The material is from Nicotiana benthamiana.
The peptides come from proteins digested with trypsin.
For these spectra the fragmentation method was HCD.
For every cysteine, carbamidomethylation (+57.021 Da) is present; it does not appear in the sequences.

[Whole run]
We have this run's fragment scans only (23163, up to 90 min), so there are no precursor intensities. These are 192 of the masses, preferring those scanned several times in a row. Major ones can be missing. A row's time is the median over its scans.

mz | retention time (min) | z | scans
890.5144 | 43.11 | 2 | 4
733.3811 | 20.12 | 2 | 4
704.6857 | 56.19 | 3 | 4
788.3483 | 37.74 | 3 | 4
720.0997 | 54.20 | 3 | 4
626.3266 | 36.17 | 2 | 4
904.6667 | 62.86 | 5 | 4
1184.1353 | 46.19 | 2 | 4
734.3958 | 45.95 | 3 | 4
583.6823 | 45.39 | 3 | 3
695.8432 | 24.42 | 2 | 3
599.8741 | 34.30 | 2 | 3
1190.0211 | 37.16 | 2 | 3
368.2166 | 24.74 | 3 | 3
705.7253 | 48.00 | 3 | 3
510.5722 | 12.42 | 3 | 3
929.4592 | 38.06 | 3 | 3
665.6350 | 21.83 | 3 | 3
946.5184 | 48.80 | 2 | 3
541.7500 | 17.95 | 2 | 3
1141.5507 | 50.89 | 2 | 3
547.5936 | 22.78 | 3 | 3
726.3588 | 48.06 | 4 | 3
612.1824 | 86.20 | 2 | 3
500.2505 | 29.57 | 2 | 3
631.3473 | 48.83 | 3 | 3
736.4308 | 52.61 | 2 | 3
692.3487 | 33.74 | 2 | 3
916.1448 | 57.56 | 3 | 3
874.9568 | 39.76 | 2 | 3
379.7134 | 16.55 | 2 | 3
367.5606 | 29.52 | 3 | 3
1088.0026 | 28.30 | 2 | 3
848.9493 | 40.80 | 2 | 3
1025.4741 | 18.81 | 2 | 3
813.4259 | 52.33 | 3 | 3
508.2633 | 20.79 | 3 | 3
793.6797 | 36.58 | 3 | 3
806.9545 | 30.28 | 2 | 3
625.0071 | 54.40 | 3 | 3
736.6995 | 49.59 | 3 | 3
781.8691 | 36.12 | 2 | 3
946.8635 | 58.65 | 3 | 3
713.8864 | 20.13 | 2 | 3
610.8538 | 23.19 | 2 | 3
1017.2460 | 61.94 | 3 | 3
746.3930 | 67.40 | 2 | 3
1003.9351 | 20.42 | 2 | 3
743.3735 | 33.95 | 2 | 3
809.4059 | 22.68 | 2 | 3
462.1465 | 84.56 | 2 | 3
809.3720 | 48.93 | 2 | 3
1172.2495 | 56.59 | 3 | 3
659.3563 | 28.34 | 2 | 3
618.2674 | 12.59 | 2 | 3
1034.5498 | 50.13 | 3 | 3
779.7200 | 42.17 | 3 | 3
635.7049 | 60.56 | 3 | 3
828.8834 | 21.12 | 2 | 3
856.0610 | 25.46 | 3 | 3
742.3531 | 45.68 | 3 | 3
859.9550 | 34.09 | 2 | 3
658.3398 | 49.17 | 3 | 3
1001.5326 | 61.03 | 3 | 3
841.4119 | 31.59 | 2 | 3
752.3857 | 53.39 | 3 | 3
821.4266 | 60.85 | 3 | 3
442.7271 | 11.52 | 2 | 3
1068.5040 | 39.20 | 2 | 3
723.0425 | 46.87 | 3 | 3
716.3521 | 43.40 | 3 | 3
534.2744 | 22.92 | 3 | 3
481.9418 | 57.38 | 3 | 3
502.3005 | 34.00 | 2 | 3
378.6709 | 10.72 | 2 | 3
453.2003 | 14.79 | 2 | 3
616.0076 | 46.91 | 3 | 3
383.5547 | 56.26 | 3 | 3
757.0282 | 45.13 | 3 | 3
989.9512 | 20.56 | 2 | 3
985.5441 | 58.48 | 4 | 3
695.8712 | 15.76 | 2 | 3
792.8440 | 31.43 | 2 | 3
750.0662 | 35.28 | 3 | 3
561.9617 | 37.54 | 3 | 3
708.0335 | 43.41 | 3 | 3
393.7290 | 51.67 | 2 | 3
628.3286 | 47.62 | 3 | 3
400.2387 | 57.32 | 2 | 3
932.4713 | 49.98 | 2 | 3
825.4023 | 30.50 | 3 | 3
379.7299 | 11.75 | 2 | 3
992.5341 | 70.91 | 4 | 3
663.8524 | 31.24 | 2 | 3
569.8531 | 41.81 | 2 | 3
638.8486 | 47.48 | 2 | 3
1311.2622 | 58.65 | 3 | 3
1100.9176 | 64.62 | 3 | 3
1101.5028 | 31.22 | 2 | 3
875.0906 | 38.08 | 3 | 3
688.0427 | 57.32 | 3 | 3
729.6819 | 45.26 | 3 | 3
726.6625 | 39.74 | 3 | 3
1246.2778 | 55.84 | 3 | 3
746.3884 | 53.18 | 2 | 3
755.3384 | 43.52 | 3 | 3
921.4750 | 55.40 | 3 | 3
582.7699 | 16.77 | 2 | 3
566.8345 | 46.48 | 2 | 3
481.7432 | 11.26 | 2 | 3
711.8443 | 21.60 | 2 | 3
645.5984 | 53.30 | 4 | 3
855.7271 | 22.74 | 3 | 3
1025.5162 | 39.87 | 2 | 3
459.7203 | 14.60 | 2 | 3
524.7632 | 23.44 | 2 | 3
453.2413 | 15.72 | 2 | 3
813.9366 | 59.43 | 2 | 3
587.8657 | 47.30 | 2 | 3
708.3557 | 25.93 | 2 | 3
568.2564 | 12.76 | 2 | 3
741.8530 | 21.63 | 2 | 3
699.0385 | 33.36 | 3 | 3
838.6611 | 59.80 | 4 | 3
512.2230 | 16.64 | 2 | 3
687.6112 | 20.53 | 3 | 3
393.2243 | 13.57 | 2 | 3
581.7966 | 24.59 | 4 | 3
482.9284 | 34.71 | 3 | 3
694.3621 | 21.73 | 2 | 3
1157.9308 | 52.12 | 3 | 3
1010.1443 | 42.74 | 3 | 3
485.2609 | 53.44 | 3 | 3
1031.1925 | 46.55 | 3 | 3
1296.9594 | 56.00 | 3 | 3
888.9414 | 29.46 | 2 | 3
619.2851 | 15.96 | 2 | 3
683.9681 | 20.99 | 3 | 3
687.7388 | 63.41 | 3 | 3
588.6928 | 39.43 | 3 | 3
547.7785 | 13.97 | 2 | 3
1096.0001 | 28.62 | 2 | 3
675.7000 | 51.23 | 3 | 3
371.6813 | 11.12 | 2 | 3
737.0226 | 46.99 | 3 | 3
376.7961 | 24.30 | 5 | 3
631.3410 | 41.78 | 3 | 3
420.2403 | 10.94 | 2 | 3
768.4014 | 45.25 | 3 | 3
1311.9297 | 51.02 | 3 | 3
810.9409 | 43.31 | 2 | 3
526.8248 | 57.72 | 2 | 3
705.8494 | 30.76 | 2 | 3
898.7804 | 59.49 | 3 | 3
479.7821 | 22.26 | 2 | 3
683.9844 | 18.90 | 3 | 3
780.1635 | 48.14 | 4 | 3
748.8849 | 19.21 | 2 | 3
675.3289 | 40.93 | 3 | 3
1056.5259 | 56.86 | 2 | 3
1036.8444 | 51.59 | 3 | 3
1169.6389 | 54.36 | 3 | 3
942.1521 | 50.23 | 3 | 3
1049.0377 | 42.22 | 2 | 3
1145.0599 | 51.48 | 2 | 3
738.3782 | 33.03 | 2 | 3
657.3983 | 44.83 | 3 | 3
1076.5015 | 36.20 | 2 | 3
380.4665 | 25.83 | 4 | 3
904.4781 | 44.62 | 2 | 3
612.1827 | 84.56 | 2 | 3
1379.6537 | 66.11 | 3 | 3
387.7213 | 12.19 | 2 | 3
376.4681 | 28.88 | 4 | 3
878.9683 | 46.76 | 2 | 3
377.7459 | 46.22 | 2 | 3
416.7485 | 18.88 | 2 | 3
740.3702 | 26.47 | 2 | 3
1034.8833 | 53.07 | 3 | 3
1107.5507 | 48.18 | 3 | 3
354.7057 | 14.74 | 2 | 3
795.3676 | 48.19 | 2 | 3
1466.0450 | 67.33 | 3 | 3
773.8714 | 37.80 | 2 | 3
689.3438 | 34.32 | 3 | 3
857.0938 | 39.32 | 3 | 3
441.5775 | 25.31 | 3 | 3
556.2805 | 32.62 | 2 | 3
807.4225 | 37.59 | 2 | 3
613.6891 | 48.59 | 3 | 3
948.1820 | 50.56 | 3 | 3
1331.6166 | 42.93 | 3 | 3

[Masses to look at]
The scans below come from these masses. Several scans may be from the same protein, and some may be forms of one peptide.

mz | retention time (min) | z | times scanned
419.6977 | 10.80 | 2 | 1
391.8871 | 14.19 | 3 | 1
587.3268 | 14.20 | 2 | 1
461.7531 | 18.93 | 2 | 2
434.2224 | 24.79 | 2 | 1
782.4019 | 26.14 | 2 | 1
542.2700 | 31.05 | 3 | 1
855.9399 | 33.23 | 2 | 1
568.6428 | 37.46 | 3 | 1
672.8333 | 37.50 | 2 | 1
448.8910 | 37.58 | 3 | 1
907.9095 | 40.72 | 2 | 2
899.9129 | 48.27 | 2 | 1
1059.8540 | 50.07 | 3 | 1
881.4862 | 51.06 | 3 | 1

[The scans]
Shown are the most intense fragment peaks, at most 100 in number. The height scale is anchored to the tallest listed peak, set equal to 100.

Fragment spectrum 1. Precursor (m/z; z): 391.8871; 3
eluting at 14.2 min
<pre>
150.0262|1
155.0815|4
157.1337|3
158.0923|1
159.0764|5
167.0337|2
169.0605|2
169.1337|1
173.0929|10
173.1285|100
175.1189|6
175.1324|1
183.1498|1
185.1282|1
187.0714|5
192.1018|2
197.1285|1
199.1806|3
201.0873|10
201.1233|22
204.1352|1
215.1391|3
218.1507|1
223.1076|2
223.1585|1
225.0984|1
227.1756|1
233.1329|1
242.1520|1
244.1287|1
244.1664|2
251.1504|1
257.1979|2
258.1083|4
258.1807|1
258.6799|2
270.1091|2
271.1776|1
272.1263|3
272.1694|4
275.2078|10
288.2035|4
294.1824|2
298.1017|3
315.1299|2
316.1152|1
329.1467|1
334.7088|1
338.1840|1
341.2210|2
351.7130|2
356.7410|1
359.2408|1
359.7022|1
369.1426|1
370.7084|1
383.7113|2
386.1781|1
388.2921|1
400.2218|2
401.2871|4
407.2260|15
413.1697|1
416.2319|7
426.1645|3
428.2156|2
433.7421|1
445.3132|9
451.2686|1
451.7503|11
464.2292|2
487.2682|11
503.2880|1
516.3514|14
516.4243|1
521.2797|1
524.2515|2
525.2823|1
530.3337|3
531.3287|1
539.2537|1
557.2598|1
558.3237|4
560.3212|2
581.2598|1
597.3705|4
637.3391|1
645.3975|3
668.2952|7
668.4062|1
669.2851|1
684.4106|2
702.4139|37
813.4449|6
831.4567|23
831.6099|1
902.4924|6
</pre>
Peak identities: 157.1337 LA-CO internal | 159.0764 EG-CO internal | 169.0605 EG-H2O internal | 173.0929 AE-CO internal | 173.1285 a2 | 185.1282 LA internal | 187.0714 EG internal | 201.0873 AE internal | 201.1233 b2 | 223.1585 y4++ | 242.1520 AGI internal | 244.1664 a3 | 257.1979 y2-H2O | 258.1083 AEG internal | 258.1807 y2-NH3 | 258.6799 y5++ | 272.1263 AAE internal | 275.2078 y2 | 298.1017 EGE-H2O internal | 315.1299 GEAG internal | 316.1152 EGE internal | 329.1467 AAEG internal | 351.7130 y7++ | 388.2921 y3 | 407.2260 y8-H2O++ | 416.2319 y8++ | 445.3132 y4 | 451.7503 y9++ | 487.2682 y10++ | 516.3514 y5 | 645.3975 y6 | 684.4106 y7-H2O | 702.4139 y7 | 813.4449 y8-H2O | 831.4567 y8 | 902.4924 y9
Best hit: SLAAEGEAGIKK
Conf.: 99%
Other contenders: -
From: (S)-2-hydroxy-acid oxidase (LOC104245167, A0A1U7YAR6, Nicotiana sylvestris)

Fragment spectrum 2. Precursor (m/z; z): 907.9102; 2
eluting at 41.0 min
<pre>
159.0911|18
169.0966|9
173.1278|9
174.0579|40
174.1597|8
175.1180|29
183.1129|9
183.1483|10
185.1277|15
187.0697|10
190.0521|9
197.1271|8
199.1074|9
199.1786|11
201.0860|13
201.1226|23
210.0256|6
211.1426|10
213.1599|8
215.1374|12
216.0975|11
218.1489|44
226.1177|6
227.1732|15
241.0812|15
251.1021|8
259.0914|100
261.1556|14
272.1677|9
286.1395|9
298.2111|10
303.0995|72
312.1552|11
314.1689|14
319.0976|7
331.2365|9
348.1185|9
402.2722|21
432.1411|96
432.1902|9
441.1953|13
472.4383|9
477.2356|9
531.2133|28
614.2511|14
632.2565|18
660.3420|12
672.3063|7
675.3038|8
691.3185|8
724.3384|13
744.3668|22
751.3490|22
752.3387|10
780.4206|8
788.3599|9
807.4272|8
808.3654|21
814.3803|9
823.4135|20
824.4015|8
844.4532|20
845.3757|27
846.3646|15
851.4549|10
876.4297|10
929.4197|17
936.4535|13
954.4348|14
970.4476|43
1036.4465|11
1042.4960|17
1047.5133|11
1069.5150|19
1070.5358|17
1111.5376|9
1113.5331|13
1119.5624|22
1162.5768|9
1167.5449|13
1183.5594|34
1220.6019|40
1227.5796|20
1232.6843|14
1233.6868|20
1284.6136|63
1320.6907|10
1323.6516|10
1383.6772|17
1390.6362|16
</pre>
Peak identities: 174.0579 b1 | 201.1226 y2-NH3 | 218.1489 y2 | 303.0995 b2 | 314.1689 EAI internal | 331.2365 y3 | 402.2722 y4 | 432.1411 b3 | 477.2356 YEAI internal | 531.2133 b4 | 614.2511 b5-H2O | 632.2565 b5 | 823.4135 y7 | 845.3757 b7 | 970.4476 y8 | 1069.5150 y9 | 1119.5624 y10-CH4SO | 1183.5594 y10 | 1220.6019 y11-CH4SO | 1284.6136 y11 | 1383.6772 y12
Best hit: [Acetyl]-MEEVTNVM[Oxidation]EYEAIAK
Conf.: 99%
Other contenders: -
From: (S)-2-hydroxy-acid oxidase (LOC104245167, A0A1U7YAR6, Nicotiana sylvestris)

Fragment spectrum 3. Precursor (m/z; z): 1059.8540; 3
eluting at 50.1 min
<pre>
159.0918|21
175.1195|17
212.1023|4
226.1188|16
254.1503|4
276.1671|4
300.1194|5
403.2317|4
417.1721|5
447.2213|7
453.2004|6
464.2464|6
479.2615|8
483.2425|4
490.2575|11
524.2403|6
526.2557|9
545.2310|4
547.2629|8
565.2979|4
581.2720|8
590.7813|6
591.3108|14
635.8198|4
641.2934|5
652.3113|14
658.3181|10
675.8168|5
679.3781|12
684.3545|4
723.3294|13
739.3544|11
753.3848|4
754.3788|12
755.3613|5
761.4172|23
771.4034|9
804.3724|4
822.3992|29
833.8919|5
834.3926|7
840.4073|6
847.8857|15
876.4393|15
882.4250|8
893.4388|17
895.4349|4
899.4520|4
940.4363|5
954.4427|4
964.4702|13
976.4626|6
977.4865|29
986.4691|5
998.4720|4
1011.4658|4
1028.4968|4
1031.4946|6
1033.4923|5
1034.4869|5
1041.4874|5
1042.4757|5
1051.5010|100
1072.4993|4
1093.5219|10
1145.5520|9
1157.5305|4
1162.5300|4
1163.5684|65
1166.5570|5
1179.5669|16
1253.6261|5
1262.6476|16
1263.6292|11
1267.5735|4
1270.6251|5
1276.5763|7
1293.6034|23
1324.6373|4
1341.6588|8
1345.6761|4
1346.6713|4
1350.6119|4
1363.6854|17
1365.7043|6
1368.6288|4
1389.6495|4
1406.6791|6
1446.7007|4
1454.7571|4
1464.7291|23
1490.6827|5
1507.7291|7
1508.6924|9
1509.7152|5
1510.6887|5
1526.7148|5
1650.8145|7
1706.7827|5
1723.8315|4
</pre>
Peak identities: 175.1195 y1 | 212.1023 PN internal | 226.1188 QP internal | 276.1671 y2 | 417.1721 b4 | 447.2213 y4-NH3 | 464.2464 y4 | 526.2557 y10++ | 545.2310 b5 | 565.2979 y5 | 581.2720 y11-H2O++ | 641.2934 b6-NH3 | 658.3181 b6 | 739.3544 y7 | 753.3848 b7-H2O | 754.3788 y14++ | 771.4034 b7 | 822.3992 y8-H2O | 840.4073 y8 | 882.4250 b8-NH3 | 899.4520 b8 | 954.4427 y9 | 1011.4658 b9-NH3 | 1028.4968 b9 | 1033.4923 y10-H2O | 1034.4869 y10-NH3 | 1051.5010 y10 | 1162.5300 y11-NH3 | 1179.5669 y11 | 1270.6251 b11 | 1276.5763 y12-NH3 | 1293.6034 y12 | 1324.6373 b12-NH3 | 1341.6588 b12 | 1389.6495 y13-NH3 | 1406.6791 y13 | 1454.7571 b13 | 1490.6827 y14-NH3 | 1507.7291 y14 | 1706.7827 y16-NH3 | 1723.8315 y16
Best hit: NSNTQLLQELEALSETLNQPNTSSTSTTR
Conf.: 75%
Other contenders: something else (confidence 25%)

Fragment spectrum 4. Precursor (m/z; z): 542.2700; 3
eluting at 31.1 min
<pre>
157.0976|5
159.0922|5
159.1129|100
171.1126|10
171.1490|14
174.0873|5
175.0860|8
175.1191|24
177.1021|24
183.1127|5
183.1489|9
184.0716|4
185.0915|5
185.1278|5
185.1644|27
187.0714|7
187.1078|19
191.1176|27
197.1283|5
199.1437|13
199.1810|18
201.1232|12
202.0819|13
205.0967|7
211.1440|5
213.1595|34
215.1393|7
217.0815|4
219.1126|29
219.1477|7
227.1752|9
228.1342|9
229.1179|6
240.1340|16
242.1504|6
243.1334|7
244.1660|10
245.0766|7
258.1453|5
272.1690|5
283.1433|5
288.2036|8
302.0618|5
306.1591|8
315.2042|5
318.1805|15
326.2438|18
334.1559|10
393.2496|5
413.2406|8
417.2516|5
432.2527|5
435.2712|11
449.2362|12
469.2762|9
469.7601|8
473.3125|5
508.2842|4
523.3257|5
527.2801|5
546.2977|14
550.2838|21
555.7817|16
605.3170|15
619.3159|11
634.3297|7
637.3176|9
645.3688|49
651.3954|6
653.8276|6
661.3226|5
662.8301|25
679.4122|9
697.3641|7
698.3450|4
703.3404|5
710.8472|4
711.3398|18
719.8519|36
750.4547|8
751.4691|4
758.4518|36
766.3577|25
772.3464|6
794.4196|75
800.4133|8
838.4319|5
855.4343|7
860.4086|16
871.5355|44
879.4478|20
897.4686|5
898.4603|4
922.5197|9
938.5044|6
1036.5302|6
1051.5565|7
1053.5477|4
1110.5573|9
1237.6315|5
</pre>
Peak identities: 159.1129 a2 | 175.1191 y1 | 187.1078 b2 | 283.1433 b3-H2O | 288.2036 y2 | 435.2712 y3 | 619.3159 y10++ | 653.8276 y11-H2O++ | 662.8301 y11++ | 697.3641 y5 | 710.8472 y12-H2O++ | 711.3398 y12-NH3++ | 719.8519 y12++ | 794.4196 y6 | 922.5197 y7 | 1051.5565 y8 | 1237.6315 y10
Best hit: SVNSGEEKPFDFLR
Conf.: 99%
Other contenders: -
From: S-adenosylmethionine carrier 1, chloroplastic/mitochondrial isoform X1 (LOC104239179, A0A1U7XMC8, Nicotiana sylvestris)

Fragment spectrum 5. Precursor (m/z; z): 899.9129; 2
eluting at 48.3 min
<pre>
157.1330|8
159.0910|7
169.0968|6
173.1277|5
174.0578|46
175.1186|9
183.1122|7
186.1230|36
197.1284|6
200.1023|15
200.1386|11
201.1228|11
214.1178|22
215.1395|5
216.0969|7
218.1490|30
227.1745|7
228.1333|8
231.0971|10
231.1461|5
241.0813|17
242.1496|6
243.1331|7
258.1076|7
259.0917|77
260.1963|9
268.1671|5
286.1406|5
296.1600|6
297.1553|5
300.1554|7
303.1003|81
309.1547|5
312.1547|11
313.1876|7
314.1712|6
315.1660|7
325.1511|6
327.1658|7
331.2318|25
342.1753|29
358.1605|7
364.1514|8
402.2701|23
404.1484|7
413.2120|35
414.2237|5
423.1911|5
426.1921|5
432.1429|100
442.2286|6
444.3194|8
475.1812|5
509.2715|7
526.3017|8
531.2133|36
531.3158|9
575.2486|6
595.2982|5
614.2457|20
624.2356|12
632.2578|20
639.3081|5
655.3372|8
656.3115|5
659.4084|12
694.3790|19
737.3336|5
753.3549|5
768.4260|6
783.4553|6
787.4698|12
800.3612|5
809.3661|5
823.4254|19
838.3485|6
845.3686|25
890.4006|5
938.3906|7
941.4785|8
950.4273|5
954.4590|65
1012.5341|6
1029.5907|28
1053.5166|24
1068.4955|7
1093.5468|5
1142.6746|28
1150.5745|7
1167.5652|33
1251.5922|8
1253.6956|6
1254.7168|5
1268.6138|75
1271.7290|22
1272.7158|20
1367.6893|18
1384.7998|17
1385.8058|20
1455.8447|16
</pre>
Compared with scan 2, the neutral mass is about 15.99 Da lighter. Shared peaks include scan 2's b3, b4, b5, b7, y2, y3, y4 and y7. Shifted by that mass: that scan's y8 to 954.4590, y9 to 1053.5166, y10 to 1167.5652, y11 to 1268.6138, y12 to 1367.6893.
Peak identities: 174.0578 b1 | 200.1386 y2-H2O | 201.1228 y2-NH3 | 216.0969 TN internal | 218.1490 y2 | 231.0971 EE-CO internal | 241.0813 EE-H2O internal | 259.0917 EE internal | 296.1600 EAI-H2O internal | 297.1553 VTN-H2O internal | 303.1003 b2 | 314.1712 EAI internal | 315.1660 VTN internal | 331.2318 y3 | 358.1605 EEV internal | 364.1514 YEA internal | 402.2701 y4 | 404.1484 a3 | 432.1429 b3 | 531.2133 b4 | 531.3158 y5 | 614.2457 b5-H2O | 632.2578 b5 | 694.3790 y6 | 823.4254 y7 | 845.3686 b7 | 954.4590 y8 | 1053.5166 y9 | 1167.5652 y10 | 1251.5922 y11-NH3 | 1268.6138 y11 | 1367.6893 y12
Best hit: [Acetyl]-MEEVTNVMEYEAIAK
Conf.: 99%
Other contenders: -
From: (S)-2-hydroxy-acid oxidase (LOC104245167, A0A1U7YAR6, Nicotiana sylvestris)
Another precursor seems to contribute: NVQALEIELQSQLALK (2+, m/z 899.01): 214.1178 b2 | 260.1963 y2 | 342.1753 b3 | 413.2120 b4 | 444.3194 y4 | 655.3372 b6 | 659.4084 y6 | 768.4260 b7 | 787.4698 y7 | 1029.5907 y9 | 1142.6746 y10 | 1384.7998 y12 | 1455.8447 y13

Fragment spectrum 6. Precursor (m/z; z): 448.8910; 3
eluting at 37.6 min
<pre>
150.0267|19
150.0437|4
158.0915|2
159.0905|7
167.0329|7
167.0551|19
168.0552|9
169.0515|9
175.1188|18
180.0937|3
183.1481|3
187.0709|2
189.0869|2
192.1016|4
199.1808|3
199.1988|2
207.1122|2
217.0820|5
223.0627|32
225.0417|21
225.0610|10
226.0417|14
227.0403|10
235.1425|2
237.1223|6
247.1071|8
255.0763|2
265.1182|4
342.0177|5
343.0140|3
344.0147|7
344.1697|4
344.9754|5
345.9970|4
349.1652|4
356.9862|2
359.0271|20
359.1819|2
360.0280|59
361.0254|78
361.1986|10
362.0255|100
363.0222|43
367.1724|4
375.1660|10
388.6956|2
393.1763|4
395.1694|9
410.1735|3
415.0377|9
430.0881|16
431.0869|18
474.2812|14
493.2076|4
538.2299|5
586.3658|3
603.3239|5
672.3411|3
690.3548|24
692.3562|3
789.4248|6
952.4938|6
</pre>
Peak identities: 158.0915 y1-NH3 | 159.0905 imm W | 175.1188 y1 | 344.1697 y2-NH3 | 361.1986 y2 | 375.1660 b4-H2O | 393.1763 b4 | 474.2812 y3 | 538.2299 b5-H2O | 603.3239 y4 | 672.3411 y5-H2O | 690.3548 y5 | 789.4248 y6 | 952.4938 y7
Best hit: GAYTYVSELWR
Conf.: 99%
Other contenders: -
From: Large ribosomal subunit protein eL15-like (LOC107763095, A0AC58TUN3, Nicotiana tabacum)

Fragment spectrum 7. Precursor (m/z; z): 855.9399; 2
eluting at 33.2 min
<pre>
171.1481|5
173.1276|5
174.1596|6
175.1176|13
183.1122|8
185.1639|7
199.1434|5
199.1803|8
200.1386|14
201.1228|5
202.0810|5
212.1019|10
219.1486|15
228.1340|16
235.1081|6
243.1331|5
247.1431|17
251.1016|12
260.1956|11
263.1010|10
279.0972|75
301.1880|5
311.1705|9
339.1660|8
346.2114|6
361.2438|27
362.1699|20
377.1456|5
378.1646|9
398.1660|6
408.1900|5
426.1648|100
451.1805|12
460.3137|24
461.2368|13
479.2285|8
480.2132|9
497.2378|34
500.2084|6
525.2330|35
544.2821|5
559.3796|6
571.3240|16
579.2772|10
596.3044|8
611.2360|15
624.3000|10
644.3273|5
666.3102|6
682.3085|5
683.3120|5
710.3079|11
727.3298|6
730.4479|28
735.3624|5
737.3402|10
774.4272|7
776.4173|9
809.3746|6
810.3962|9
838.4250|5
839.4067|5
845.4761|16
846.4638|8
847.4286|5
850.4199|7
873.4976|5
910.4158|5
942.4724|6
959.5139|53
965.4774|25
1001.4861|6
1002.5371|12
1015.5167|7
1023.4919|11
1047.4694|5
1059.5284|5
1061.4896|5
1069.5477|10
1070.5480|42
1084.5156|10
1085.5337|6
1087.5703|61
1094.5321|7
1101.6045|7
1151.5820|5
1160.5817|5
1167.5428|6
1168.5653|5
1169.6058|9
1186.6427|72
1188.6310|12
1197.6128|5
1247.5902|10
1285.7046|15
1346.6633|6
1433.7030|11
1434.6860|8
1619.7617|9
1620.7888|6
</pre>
Peak identities: 171.1481 VV-CO internal | 173.1276 VT-CO internal | 183.1122 VT-H2O internal | 199.1434 VV internal | 200.1386 VQ-CO internal | 201.1228 VT internal | 219.1486 FV-CO internal | 228.1340 VQ internal | 235.1081 DF-CO internal | 247.1431 FV internal | 251.1016 a2 | 260.1956 y2 | 263.1010 DF internal | 279.0972 b2 | 346.2114 FVV internal | 361.2438 y3 | 362.1699 DFV internal | 398.1660 a3 | 426.1648 b3 | 460.3137 y4 | 461.2368 DFVV internal | 497.2378 a4 | 525.2330 b4 | 544.2821 y10++ | 559.3796 y5 | 596.3044 a5 | 624.3000 b5 | 730.4479 y7 | 845.4761 y8 | 847.4286 p-NH3++ | 959.5139 y9 | 1069.5477 y10-H2O | 1070.5480 y10-NH3 | 1087.5703 y10 | 1169.6058 y11-NH3 | 1186.6427 y11 | 1285.7046 y12
Best hit: YDFVVQNDGNVVTLK
Conf.: 99%
Other contenders: -
From: Fasciclin-like arabinogalactan protein 1 (LOC104218886, A0A1U7VN35, Nicotiana sylvestris)

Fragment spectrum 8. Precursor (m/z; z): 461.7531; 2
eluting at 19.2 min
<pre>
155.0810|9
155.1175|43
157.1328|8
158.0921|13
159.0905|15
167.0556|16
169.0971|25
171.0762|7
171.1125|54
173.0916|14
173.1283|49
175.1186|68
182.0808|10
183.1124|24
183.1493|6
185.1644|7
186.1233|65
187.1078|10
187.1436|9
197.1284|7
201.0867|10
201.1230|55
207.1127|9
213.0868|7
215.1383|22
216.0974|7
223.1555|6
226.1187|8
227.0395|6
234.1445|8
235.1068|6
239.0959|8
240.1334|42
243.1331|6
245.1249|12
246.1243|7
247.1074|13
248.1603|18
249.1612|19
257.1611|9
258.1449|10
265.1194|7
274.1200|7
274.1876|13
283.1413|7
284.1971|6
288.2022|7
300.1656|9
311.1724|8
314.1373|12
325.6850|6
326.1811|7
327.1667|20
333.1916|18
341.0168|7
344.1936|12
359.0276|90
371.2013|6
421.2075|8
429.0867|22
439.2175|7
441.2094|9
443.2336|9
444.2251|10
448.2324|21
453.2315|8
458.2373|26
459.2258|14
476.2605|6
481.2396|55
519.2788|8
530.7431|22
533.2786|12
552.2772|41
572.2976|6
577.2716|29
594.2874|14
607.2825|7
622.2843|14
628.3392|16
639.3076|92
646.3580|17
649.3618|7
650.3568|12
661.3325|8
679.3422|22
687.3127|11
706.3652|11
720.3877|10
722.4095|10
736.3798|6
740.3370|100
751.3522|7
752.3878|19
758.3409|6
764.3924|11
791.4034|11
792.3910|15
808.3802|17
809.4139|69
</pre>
Peak identities: nothing assigned
Best hit: none found

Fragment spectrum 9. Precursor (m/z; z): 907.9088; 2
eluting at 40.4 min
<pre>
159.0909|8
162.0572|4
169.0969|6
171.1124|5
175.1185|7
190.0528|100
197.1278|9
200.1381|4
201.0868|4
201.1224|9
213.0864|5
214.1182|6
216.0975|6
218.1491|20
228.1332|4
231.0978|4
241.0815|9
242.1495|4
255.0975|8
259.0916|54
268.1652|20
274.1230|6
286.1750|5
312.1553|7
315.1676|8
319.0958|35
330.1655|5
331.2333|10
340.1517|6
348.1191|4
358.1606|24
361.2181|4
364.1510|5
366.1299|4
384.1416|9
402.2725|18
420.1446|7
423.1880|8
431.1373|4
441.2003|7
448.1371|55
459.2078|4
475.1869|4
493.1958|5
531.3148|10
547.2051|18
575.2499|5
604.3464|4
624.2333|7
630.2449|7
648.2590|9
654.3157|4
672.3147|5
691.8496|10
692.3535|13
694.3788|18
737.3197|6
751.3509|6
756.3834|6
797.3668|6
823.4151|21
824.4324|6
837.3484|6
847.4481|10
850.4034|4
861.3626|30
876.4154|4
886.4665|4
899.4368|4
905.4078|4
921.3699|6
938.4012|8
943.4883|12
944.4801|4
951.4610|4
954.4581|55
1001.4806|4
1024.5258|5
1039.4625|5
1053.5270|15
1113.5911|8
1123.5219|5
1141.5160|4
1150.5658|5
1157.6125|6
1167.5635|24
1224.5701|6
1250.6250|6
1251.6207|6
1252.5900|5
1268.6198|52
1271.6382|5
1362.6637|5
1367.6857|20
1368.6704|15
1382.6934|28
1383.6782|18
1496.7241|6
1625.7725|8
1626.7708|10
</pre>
Same precursor as scan 2. A modification may sit on another residue here, which would move the fragments between the two sites. Recurring here: that scan's y2, y3, y4 and y7.
Peak identities: 162.0572 a1 | 190.0528 b1 | 200.1381 y2-H2O | 201.0868 EA internal | 201.1224 y2-NH3 | 214.1182 NV internal | 216.0975 TN internal | 218.1491 y2 | 231.0978 EE-CO internal | 241.0815 EE-H2O internal | 255.0975 b2-CH4SO | 259.0916 EE internal | 312.1553 EVT-H2O internal | 315.1676 VTN internal | 319.0958 b2 | 330.1655 EVT internal | 331.2333 y3 | 340.1517 EEV-H2O internal | 358.1606 EEV internal | 364.1510 YEA internal | 384.1416 b3-CH4SO | 402.2725 y4 | 420.1446 a3 | 448.1371 b3 | 459.2078 EEVT internal | 493.1958 EYEA internal | 531.3148 y5 | 547.2051 b4 | 630.2449 b5-H2O | 648.2590 b5 | 694.3788 y6 | 797.3668 b7-CH4SO | 823.4151 y7 | 861.3626 b7 | 954.4581 y8 | 1053.5270 y9 | 1167.5635 y10 | 1268.6198 y11 | 1367.6857 y12 | 1496.7241 y13 | 1625.7725 y14 | 1626.7708 y14 isotope
Best hit: [Acetyl]-M[Oxidation]EEVTNVMEYEAIAK
Conf.: 99%
Other contenders: -
From: (S)-2-hydroxy-acid oxidase (LOC104245167, A0A1U7YAR6, Nicotiana sylvestris)

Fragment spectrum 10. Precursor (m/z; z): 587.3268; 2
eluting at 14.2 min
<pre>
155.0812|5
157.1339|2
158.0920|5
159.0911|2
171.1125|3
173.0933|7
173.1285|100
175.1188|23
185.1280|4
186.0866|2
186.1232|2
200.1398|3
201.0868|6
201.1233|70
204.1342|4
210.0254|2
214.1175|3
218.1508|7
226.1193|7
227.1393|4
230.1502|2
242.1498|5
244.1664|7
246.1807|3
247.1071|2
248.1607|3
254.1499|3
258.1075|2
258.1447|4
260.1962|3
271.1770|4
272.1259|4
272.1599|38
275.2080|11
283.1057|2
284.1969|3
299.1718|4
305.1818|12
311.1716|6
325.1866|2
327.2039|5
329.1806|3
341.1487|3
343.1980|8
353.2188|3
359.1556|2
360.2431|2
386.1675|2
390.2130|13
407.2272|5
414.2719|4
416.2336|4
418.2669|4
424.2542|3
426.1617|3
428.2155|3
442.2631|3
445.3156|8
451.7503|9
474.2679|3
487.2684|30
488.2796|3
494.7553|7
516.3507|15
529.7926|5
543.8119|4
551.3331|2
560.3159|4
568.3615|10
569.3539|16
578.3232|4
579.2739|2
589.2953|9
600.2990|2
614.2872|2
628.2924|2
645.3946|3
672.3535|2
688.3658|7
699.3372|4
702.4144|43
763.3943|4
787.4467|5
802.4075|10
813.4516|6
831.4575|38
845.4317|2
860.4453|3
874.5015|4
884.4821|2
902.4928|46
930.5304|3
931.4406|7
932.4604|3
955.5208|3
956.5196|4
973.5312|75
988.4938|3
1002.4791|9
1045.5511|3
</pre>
The same neutral mass as scan 1, in a different charge state and at about the same time. Shared peaks include that scan's y5, y6, y7, y8, y8++, y9, y9++ and y10++.
Peak identities: 157.1339 LA-CO internal | 171.1125 GI internal | 173.0933 AE-CO internal | 173.1285 a2 | 185.1280 LA internal | 201.0868 AE internal | 201.1233 b2 | 242.1498 AGI internal | 244.1664 a3 | 254.1499 b3-H2O | 258.1075 AEG internal | 272.1259 AAE internal | 272.1599 b3 | 275.2080 y2 | 325.1866 b4-H2O | 343.1980 b4 | 407.2272 y8-H2O++ | 416.2336 y8++ | 445.3156 y4 | 451.7503 y9++ | 487.2684 y10++ | 516.3507 y5 | 543.8119 y11++ | 578.3232 p-H2O++ | 645.3946 y6 | 702.4144 y7 | 813.4516 y8-H2O | 831.4575 y8 | 884.4821 y9-H2O | 902.4928 y9 | 955.5208 y10-H2O | 973.5312 y10
Best hit: SLAAEGEAGIKK
Conf.: 99%
Other contenders: -
From: (S)-2-hydroxy-acid oxidase (LOC104245167, A0A1U7YAR6, Nicotiana sylvestris)

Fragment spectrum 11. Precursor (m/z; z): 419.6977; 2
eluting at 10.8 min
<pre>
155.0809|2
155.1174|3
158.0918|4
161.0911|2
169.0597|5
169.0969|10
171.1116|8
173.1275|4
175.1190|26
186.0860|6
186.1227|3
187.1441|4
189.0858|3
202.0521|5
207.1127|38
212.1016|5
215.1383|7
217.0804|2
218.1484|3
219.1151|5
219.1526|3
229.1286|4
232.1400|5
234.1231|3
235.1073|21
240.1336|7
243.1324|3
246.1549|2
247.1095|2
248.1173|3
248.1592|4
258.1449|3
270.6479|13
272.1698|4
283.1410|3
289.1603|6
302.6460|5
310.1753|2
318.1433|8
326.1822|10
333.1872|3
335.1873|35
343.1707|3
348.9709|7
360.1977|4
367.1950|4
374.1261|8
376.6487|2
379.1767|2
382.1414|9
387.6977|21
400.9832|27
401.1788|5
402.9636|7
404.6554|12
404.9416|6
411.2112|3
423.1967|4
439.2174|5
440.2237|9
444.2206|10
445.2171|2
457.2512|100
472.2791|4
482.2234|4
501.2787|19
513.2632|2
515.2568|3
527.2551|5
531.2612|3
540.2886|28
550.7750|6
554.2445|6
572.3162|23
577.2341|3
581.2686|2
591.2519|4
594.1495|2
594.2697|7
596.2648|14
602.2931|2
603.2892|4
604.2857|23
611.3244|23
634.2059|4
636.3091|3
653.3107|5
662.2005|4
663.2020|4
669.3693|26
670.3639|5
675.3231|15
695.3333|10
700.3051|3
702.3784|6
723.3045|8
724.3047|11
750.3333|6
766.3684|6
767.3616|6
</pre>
Peak identities: 158.0918 y1-NH3 | 175.1190 y1 | 207.1127 a2 | 229.1286 y4++ | 235.1073 b2 | 246.1549 y2 | 270.6479 y5-CH4SO++ | 283.1410 PNA internal | 302.6460 y5++ | 318.1433 b3-CH4SO | 343.1707 y3-NH3 | 360.1977 y3 | 382.1414 b3 | 387.6977 p-CH4SO++ | 440.2237 y4-NH3 | 457.2512 y4 | 540.2886 y5-CH4SO | 604.2857 y5 | 611.3244 y6-CH4SO | 675.3231 y6
Best hit: YAM[Oxidation]PNAR
Conf.: 99%
Other contenders: -
From: ATP-dependent Clp protease proteolytic subunit (LOC104242665, A0A1U7YB67, Nicotiana sylvestris)

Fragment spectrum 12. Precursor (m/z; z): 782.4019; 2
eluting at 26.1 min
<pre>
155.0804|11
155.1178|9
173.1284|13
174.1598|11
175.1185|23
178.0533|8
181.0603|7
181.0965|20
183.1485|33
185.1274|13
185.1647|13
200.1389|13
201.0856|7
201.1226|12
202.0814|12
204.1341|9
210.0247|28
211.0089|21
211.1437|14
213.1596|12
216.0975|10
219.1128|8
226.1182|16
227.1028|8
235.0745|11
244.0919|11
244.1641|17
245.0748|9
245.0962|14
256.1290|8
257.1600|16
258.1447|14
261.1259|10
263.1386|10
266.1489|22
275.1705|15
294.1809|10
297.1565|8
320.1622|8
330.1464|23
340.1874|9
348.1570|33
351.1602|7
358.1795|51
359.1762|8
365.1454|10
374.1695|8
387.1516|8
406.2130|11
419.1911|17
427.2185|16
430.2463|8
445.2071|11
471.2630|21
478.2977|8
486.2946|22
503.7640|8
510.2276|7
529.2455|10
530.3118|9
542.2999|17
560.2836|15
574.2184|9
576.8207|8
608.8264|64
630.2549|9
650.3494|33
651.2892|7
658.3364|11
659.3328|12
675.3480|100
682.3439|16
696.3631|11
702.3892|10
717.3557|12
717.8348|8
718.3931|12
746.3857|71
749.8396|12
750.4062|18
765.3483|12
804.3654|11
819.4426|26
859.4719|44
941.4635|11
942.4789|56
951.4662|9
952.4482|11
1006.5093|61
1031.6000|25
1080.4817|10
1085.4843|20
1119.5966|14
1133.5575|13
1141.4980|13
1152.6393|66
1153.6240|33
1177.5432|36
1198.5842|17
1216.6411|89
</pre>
Peak identities: 173.1284 a2 | 201.1226 b2 | 257.1600 y2-H2O | 258.1447 y2-NH3 | 275.1705 y2 | 320.1622 a3 | 330.1464 b3-H2O | 348.1570 b3 | 358.1795 M[Oxidation]PI internal | 406.2130 y3 | 430.2463 y8++ | 445.2071 b4 | 471.2630 PIM[Oxidation]I internal | 503.7640 y9++ | 529.2455 PTAMQ internal | 542.2999 PIM[Oxidation]IA internal | 560.2836 y5-H2O | 608.8264 y11++ | 650.3494 y12-CH4SO++ | 675.3480 y6 | 682.3439 y12++ | 717.3557 y13-NH3++ | 746.3857 y7 | 750.4062 p-CH4SO++ | 859.4719 y8 | 1006.5093 y9 | 1119.5966 y10 | 1152.6393 y11-CH4SO | 1216.6411 y11
Best hit: ISM[Oxidation]PIM[Oxidation]IAPTAMQK
Conf.: 99%
Other contenders: -
From: (S)-2-hydroxy-acid oxidase (LOC104245167, A0A1U7YAR6, Nicotiana sylvestris)

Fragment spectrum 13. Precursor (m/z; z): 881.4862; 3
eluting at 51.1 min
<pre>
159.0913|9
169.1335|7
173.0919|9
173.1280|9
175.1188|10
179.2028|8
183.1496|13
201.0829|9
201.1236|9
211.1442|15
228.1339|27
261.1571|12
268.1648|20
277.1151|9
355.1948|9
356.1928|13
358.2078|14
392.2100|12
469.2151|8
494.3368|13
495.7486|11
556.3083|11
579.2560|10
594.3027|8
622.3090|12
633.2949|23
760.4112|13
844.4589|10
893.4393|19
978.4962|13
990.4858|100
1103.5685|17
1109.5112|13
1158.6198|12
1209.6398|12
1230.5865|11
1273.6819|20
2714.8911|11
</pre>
Peak identities: 173.1280 LS-CO internal | 183.1496 PL-CO internal | 201.1236 LS internal | 211.1442 PL internal | 228.1339 b2 | 261.1571 y2 | 268.1648 PLG internal | 356.1928 b3 | 358.2078 y3 | 494.3368 PLGII internal | 495.7486 y9++ | 556.3083 b5 | 844.4589 y16++ | 893.4393 y8 | 978.4962 y19-NH3++ | 990.4858 y9 | 1103.5685 y10 | 1158.6198 b11 | 1273.6819 y12
Best hit: VQQLSLLGN[Deamidated]GFPLGIIPSYSPTPNK as its M+1 isotope
Conf.: 50%
Other contenders: VQQLSLLGNGFPLGIIPSYSPTPNK as its M+2 isotope (confidence 40%)
From: Protein TRIGALACTOSYLDIACYLGLYCEROL 4, chloroplastic (LOC104218682, A0A1U7VYR8, Nicotiana sylvestris)

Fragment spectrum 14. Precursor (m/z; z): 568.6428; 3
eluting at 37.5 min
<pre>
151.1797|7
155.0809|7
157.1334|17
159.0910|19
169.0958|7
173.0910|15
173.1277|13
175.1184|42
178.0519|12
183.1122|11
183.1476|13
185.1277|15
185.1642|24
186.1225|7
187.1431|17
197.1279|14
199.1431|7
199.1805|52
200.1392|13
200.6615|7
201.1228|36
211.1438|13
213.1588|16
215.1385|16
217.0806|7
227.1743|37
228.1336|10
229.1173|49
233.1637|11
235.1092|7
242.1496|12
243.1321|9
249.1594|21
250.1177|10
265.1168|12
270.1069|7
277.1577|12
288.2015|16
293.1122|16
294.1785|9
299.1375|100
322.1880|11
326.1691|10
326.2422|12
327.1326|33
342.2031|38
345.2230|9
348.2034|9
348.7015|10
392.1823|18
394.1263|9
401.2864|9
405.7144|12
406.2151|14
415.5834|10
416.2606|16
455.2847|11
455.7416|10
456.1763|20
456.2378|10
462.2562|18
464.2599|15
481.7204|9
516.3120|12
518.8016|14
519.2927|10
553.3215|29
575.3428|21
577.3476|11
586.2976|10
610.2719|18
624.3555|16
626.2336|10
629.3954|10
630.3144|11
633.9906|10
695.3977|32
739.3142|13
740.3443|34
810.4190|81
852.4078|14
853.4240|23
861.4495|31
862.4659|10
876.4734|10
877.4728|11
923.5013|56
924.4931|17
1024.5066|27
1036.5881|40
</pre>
Peak identities: 175.1184 y1 | 242.1496 AAV internal | 299.1375 a2 | 326.2422 VIL internal | 327.1326 b2 | 342.2031 EVI internal | 345.2230 y3 | 348.2034 y7++ | 392.1823 YEV internal | 405.7144 y8++ | 416.2606 y4 | 455.2847 EVIL internal | 456.1763 b3 | 462.2562 y9++ | 518.8016 y10++ | 553.3215 y5 | 575.3428 y11++ | 624.3555 y6 | 695.3977 y7 | 810.4190 y8 | 876.4734 b7-H2O | 877.4728 b7-H2O isotope | 923.5013 y9 | 1036.5881 y10
Best hit: YYEVILIDAAHAAVR
Conf.: 99%
Other contenders: -
From: Large ribosomal subunit protein eL15-like (LOC107763095, A0AC58TUN3, Nicotiana tabacum)

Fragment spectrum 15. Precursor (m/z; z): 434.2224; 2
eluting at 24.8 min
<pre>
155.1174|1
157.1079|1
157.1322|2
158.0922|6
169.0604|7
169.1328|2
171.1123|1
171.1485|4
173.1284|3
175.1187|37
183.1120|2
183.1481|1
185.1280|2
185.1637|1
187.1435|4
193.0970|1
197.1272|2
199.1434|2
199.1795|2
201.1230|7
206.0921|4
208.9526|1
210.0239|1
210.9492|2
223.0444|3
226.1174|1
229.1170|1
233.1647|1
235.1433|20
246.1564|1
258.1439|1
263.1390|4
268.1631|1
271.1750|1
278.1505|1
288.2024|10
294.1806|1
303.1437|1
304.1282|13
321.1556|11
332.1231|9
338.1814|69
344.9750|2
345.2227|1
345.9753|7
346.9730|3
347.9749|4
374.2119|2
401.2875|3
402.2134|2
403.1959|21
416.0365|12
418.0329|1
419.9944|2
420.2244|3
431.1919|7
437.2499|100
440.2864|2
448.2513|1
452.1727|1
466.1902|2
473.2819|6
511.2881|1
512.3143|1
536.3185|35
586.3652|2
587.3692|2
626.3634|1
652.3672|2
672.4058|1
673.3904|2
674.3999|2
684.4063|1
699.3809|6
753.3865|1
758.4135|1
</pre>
Peak identities: 157.1079 y1-H2O | 158.0922 y1-NH3 | 169.0604 b2 | 171.1485 VV-CO internal | 175.1187 y1 | 199.1434 VV internal | 235.1433 YV-CO internal | 263.1390 YV internal | 304.1282 a3 | 321.1556 y2-NH3 | 332.1231 b3 | 338.1814 y2 | 403.1959 a4 | 420.2244 y3-NH3 | 431.1919 b4 | 437.2499 y3 | 536.3185 y4 | 699.3809 y5
Best hit: [Gln->pyro-Glu]-QGYVVYR
Conf.: 99%
Other contenders: -
From: Large ribosomal subunit protein eL15-like (LOC107763095, A0AC58TUN3, Nicotiana tabacum)
Another precursor seems to contribute: DKPVALSIVQAR (3+, m/z 432.93): 246.1564 y2 | 374.2119 y3 | 473.2819 y4 | 511.2881 b5 | 586.3652 y5

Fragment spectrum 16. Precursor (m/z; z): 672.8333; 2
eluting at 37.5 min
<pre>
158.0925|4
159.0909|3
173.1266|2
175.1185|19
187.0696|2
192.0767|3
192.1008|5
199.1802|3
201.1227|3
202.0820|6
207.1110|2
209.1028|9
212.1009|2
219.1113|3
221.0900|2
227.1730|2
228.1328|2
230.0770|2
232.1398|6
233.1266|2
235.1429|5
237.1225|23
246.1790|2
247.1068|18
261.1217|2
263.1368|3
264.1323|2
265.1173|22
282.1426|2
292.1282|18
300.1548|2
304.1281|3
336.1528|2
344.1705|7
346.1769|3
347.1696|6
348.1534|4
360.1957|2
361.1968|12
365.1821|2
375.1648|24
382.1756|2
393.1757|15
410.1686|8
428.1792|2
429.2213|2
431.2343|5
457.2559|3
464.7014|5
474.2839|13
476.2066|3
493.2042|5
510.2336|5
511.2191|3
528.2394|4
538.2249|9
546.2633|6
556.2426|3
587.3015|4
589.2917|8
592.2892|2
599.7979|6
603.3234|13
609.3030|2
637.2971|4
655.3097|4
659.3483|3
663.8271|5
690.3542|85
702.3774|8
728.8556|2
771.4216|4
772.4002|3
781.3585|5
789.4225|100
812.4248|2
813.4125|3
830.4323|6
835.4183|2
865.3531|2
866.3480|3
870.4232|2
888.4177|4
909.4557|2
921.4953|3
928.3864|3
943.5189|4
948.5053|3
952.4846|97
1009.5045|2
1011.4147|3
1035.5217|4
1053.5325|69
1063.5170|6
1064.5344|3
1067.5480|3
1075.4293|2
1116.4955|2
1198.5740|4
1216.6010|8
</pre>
Same neutral mass as scan 6, at another charge and at about the same time. The peaks in common include that scan's b4, y1, y2, y3, y4, y5, y6 and y7.
Peak identities: 158.0925 y1-NH3 | 159.0909 imm W | 175.1185 y1 | 235.1429 YV-CO internal | 237.1225 YT-CO internal | 247.1068 YT-H2O internal | 263.1368 YV internal | 264.1323 a3 | 265.1173 YT internal | 292.1282 b3 | 336.1528 AYT internal | 344.1705 y2-NH3 | 361.1968 y2 | 365.1821 a4 | 375.1648 b4-H2O | 393.1757 b4 | 410.1686 YTY-H2O internal | 428.1792 YTY internal | 457.2559 y3-NH3 | 474.2839 y3 | 538.2249 b5-H2O | 556.2426 b5 | 599.7979 y9-H2O++ | 603.3234 y4 | 637.2971 b6-H2O | 655.3097 b6 | 663.8271 p-H2O++ | 690.3542 y5 | 772.4002 y6-NH3 | 789.4225 y6 | 952.4846 y7 | 1035.5217 y8-H2O | 1053.5325 y8 | 1216.6010 y9
Best hit: GAYTYVSELWR
Conf.: 99%
Other contenders: -
From: Large ribosomal subunit protein eL15-like (LOC107763095, A0AC58TUN3, Nicotiana tabacum)
Another precursor seems to contribute: AHPDVFNM[Oxidation]M[Oxidation]LQILEDGR (3+, m/z 673.32): 209.1028 b2 | 232.1398 y2 | 476.2066 y4 | 589.2917 y5 | 702.3774 y6 | 781.3585 b7 | 830.4323 y7 | 943.5189 y8 | 1075.4293 b9

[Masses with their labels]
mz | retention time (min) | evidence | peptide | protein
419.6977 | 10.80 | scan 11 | YAM[Oxidation]PNAR | ATP-dependent Clp protease proteolytic subunit (A0A1U7YB67)
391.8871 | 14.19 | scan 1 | SLAAEGEAGIKK | (S)-2-hydroxy-acid oxidase (A0A1U7YAR6)
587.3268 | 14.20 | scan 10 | SLAAEGEAGIKK | (S)-2-hydroxy-acid oxidase (A0A1U7YAR6)
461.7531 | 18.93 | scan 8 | unassigned | -
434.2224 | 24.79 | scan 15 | [Gln->pyro-Glu]-QGYVVYR | Large ribosomal subunit protein eL15-like (A0AC58TUN3)
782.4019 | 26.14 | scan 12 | ISM[Oxidation]PIM[Oxidation]IAPTAMQK | (S)-2-hydroxy-acid oxidase (A0A1U7YAR6)
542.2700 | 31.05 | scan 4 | SVNSGEEKPFDFLR | S-adenosylmethionine carrier 1, chloroplastic/mitochondrial isoform X1 (A0A1U7XMC8)
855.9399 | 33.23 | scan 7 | YDFVVQNDGNVVTLK | Fasciclin-like arabinogalactan protein 1 (A0A1U7VN35)
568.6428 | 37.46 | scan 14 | YYEVILIDAAHAAVR | Large ribosomal subunit protein eL15-like (A0AC58TUN3)
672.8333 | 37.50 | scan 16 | GAYTYVSELWR | Large ribosomal subunit protein eL15-like (A0AC58TUN3)
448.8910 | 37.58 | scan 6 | GAYTYVSELWR | Large ribosomal subunit protein eL15-like (A0AC58TUN3)
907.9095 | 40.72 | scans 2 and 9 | [Acetyl]-M[Oxidation]EEVTNVMEYEAIAK | (S)-2-hydroxy-acid oxidase (A0A1U7YAR6)
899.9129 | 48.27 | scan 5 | [Acetyl]-MEEVTNVMEYEAIAK | (S)-2-hydroxy-acid oxidase (A0A1U7YAR6)
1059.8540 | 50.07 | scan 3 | NSNTQLLQELEALSETLNQPNTSSTSTTR (uncertain) | -
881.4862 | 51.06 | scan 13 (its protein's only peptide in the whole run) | VQQLSLLGN[Deamidated]GFPLGIIPSYSPTPNK as its M+1 isotope (uncertain) | Protein TRIGALACTOSYLDIACYLGLYCEROL 4, chloroplastic (A0A1U7VYR8) (rests on one peptide)

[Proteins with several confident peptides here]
- Scans 1, 2, 5, 9, 10 and 12: 3 peptides of (S)-2-hydroxy-acid oxidase (LOC104245167, A0A1U7YAR6, Nicotiana sylvestris). These scans cover residues 1-15, 70-83 and 315-326 of its 371 residues.
- Scans 6, 14, 15 and 16: 3 peptides of Large ribosomal subunit protein eL15-like (LOC107763095, A0AC58TUN3, Nicotiana tabacum). These scans cover residues 25-35, 80-86 and 152-166 of its 227 residues.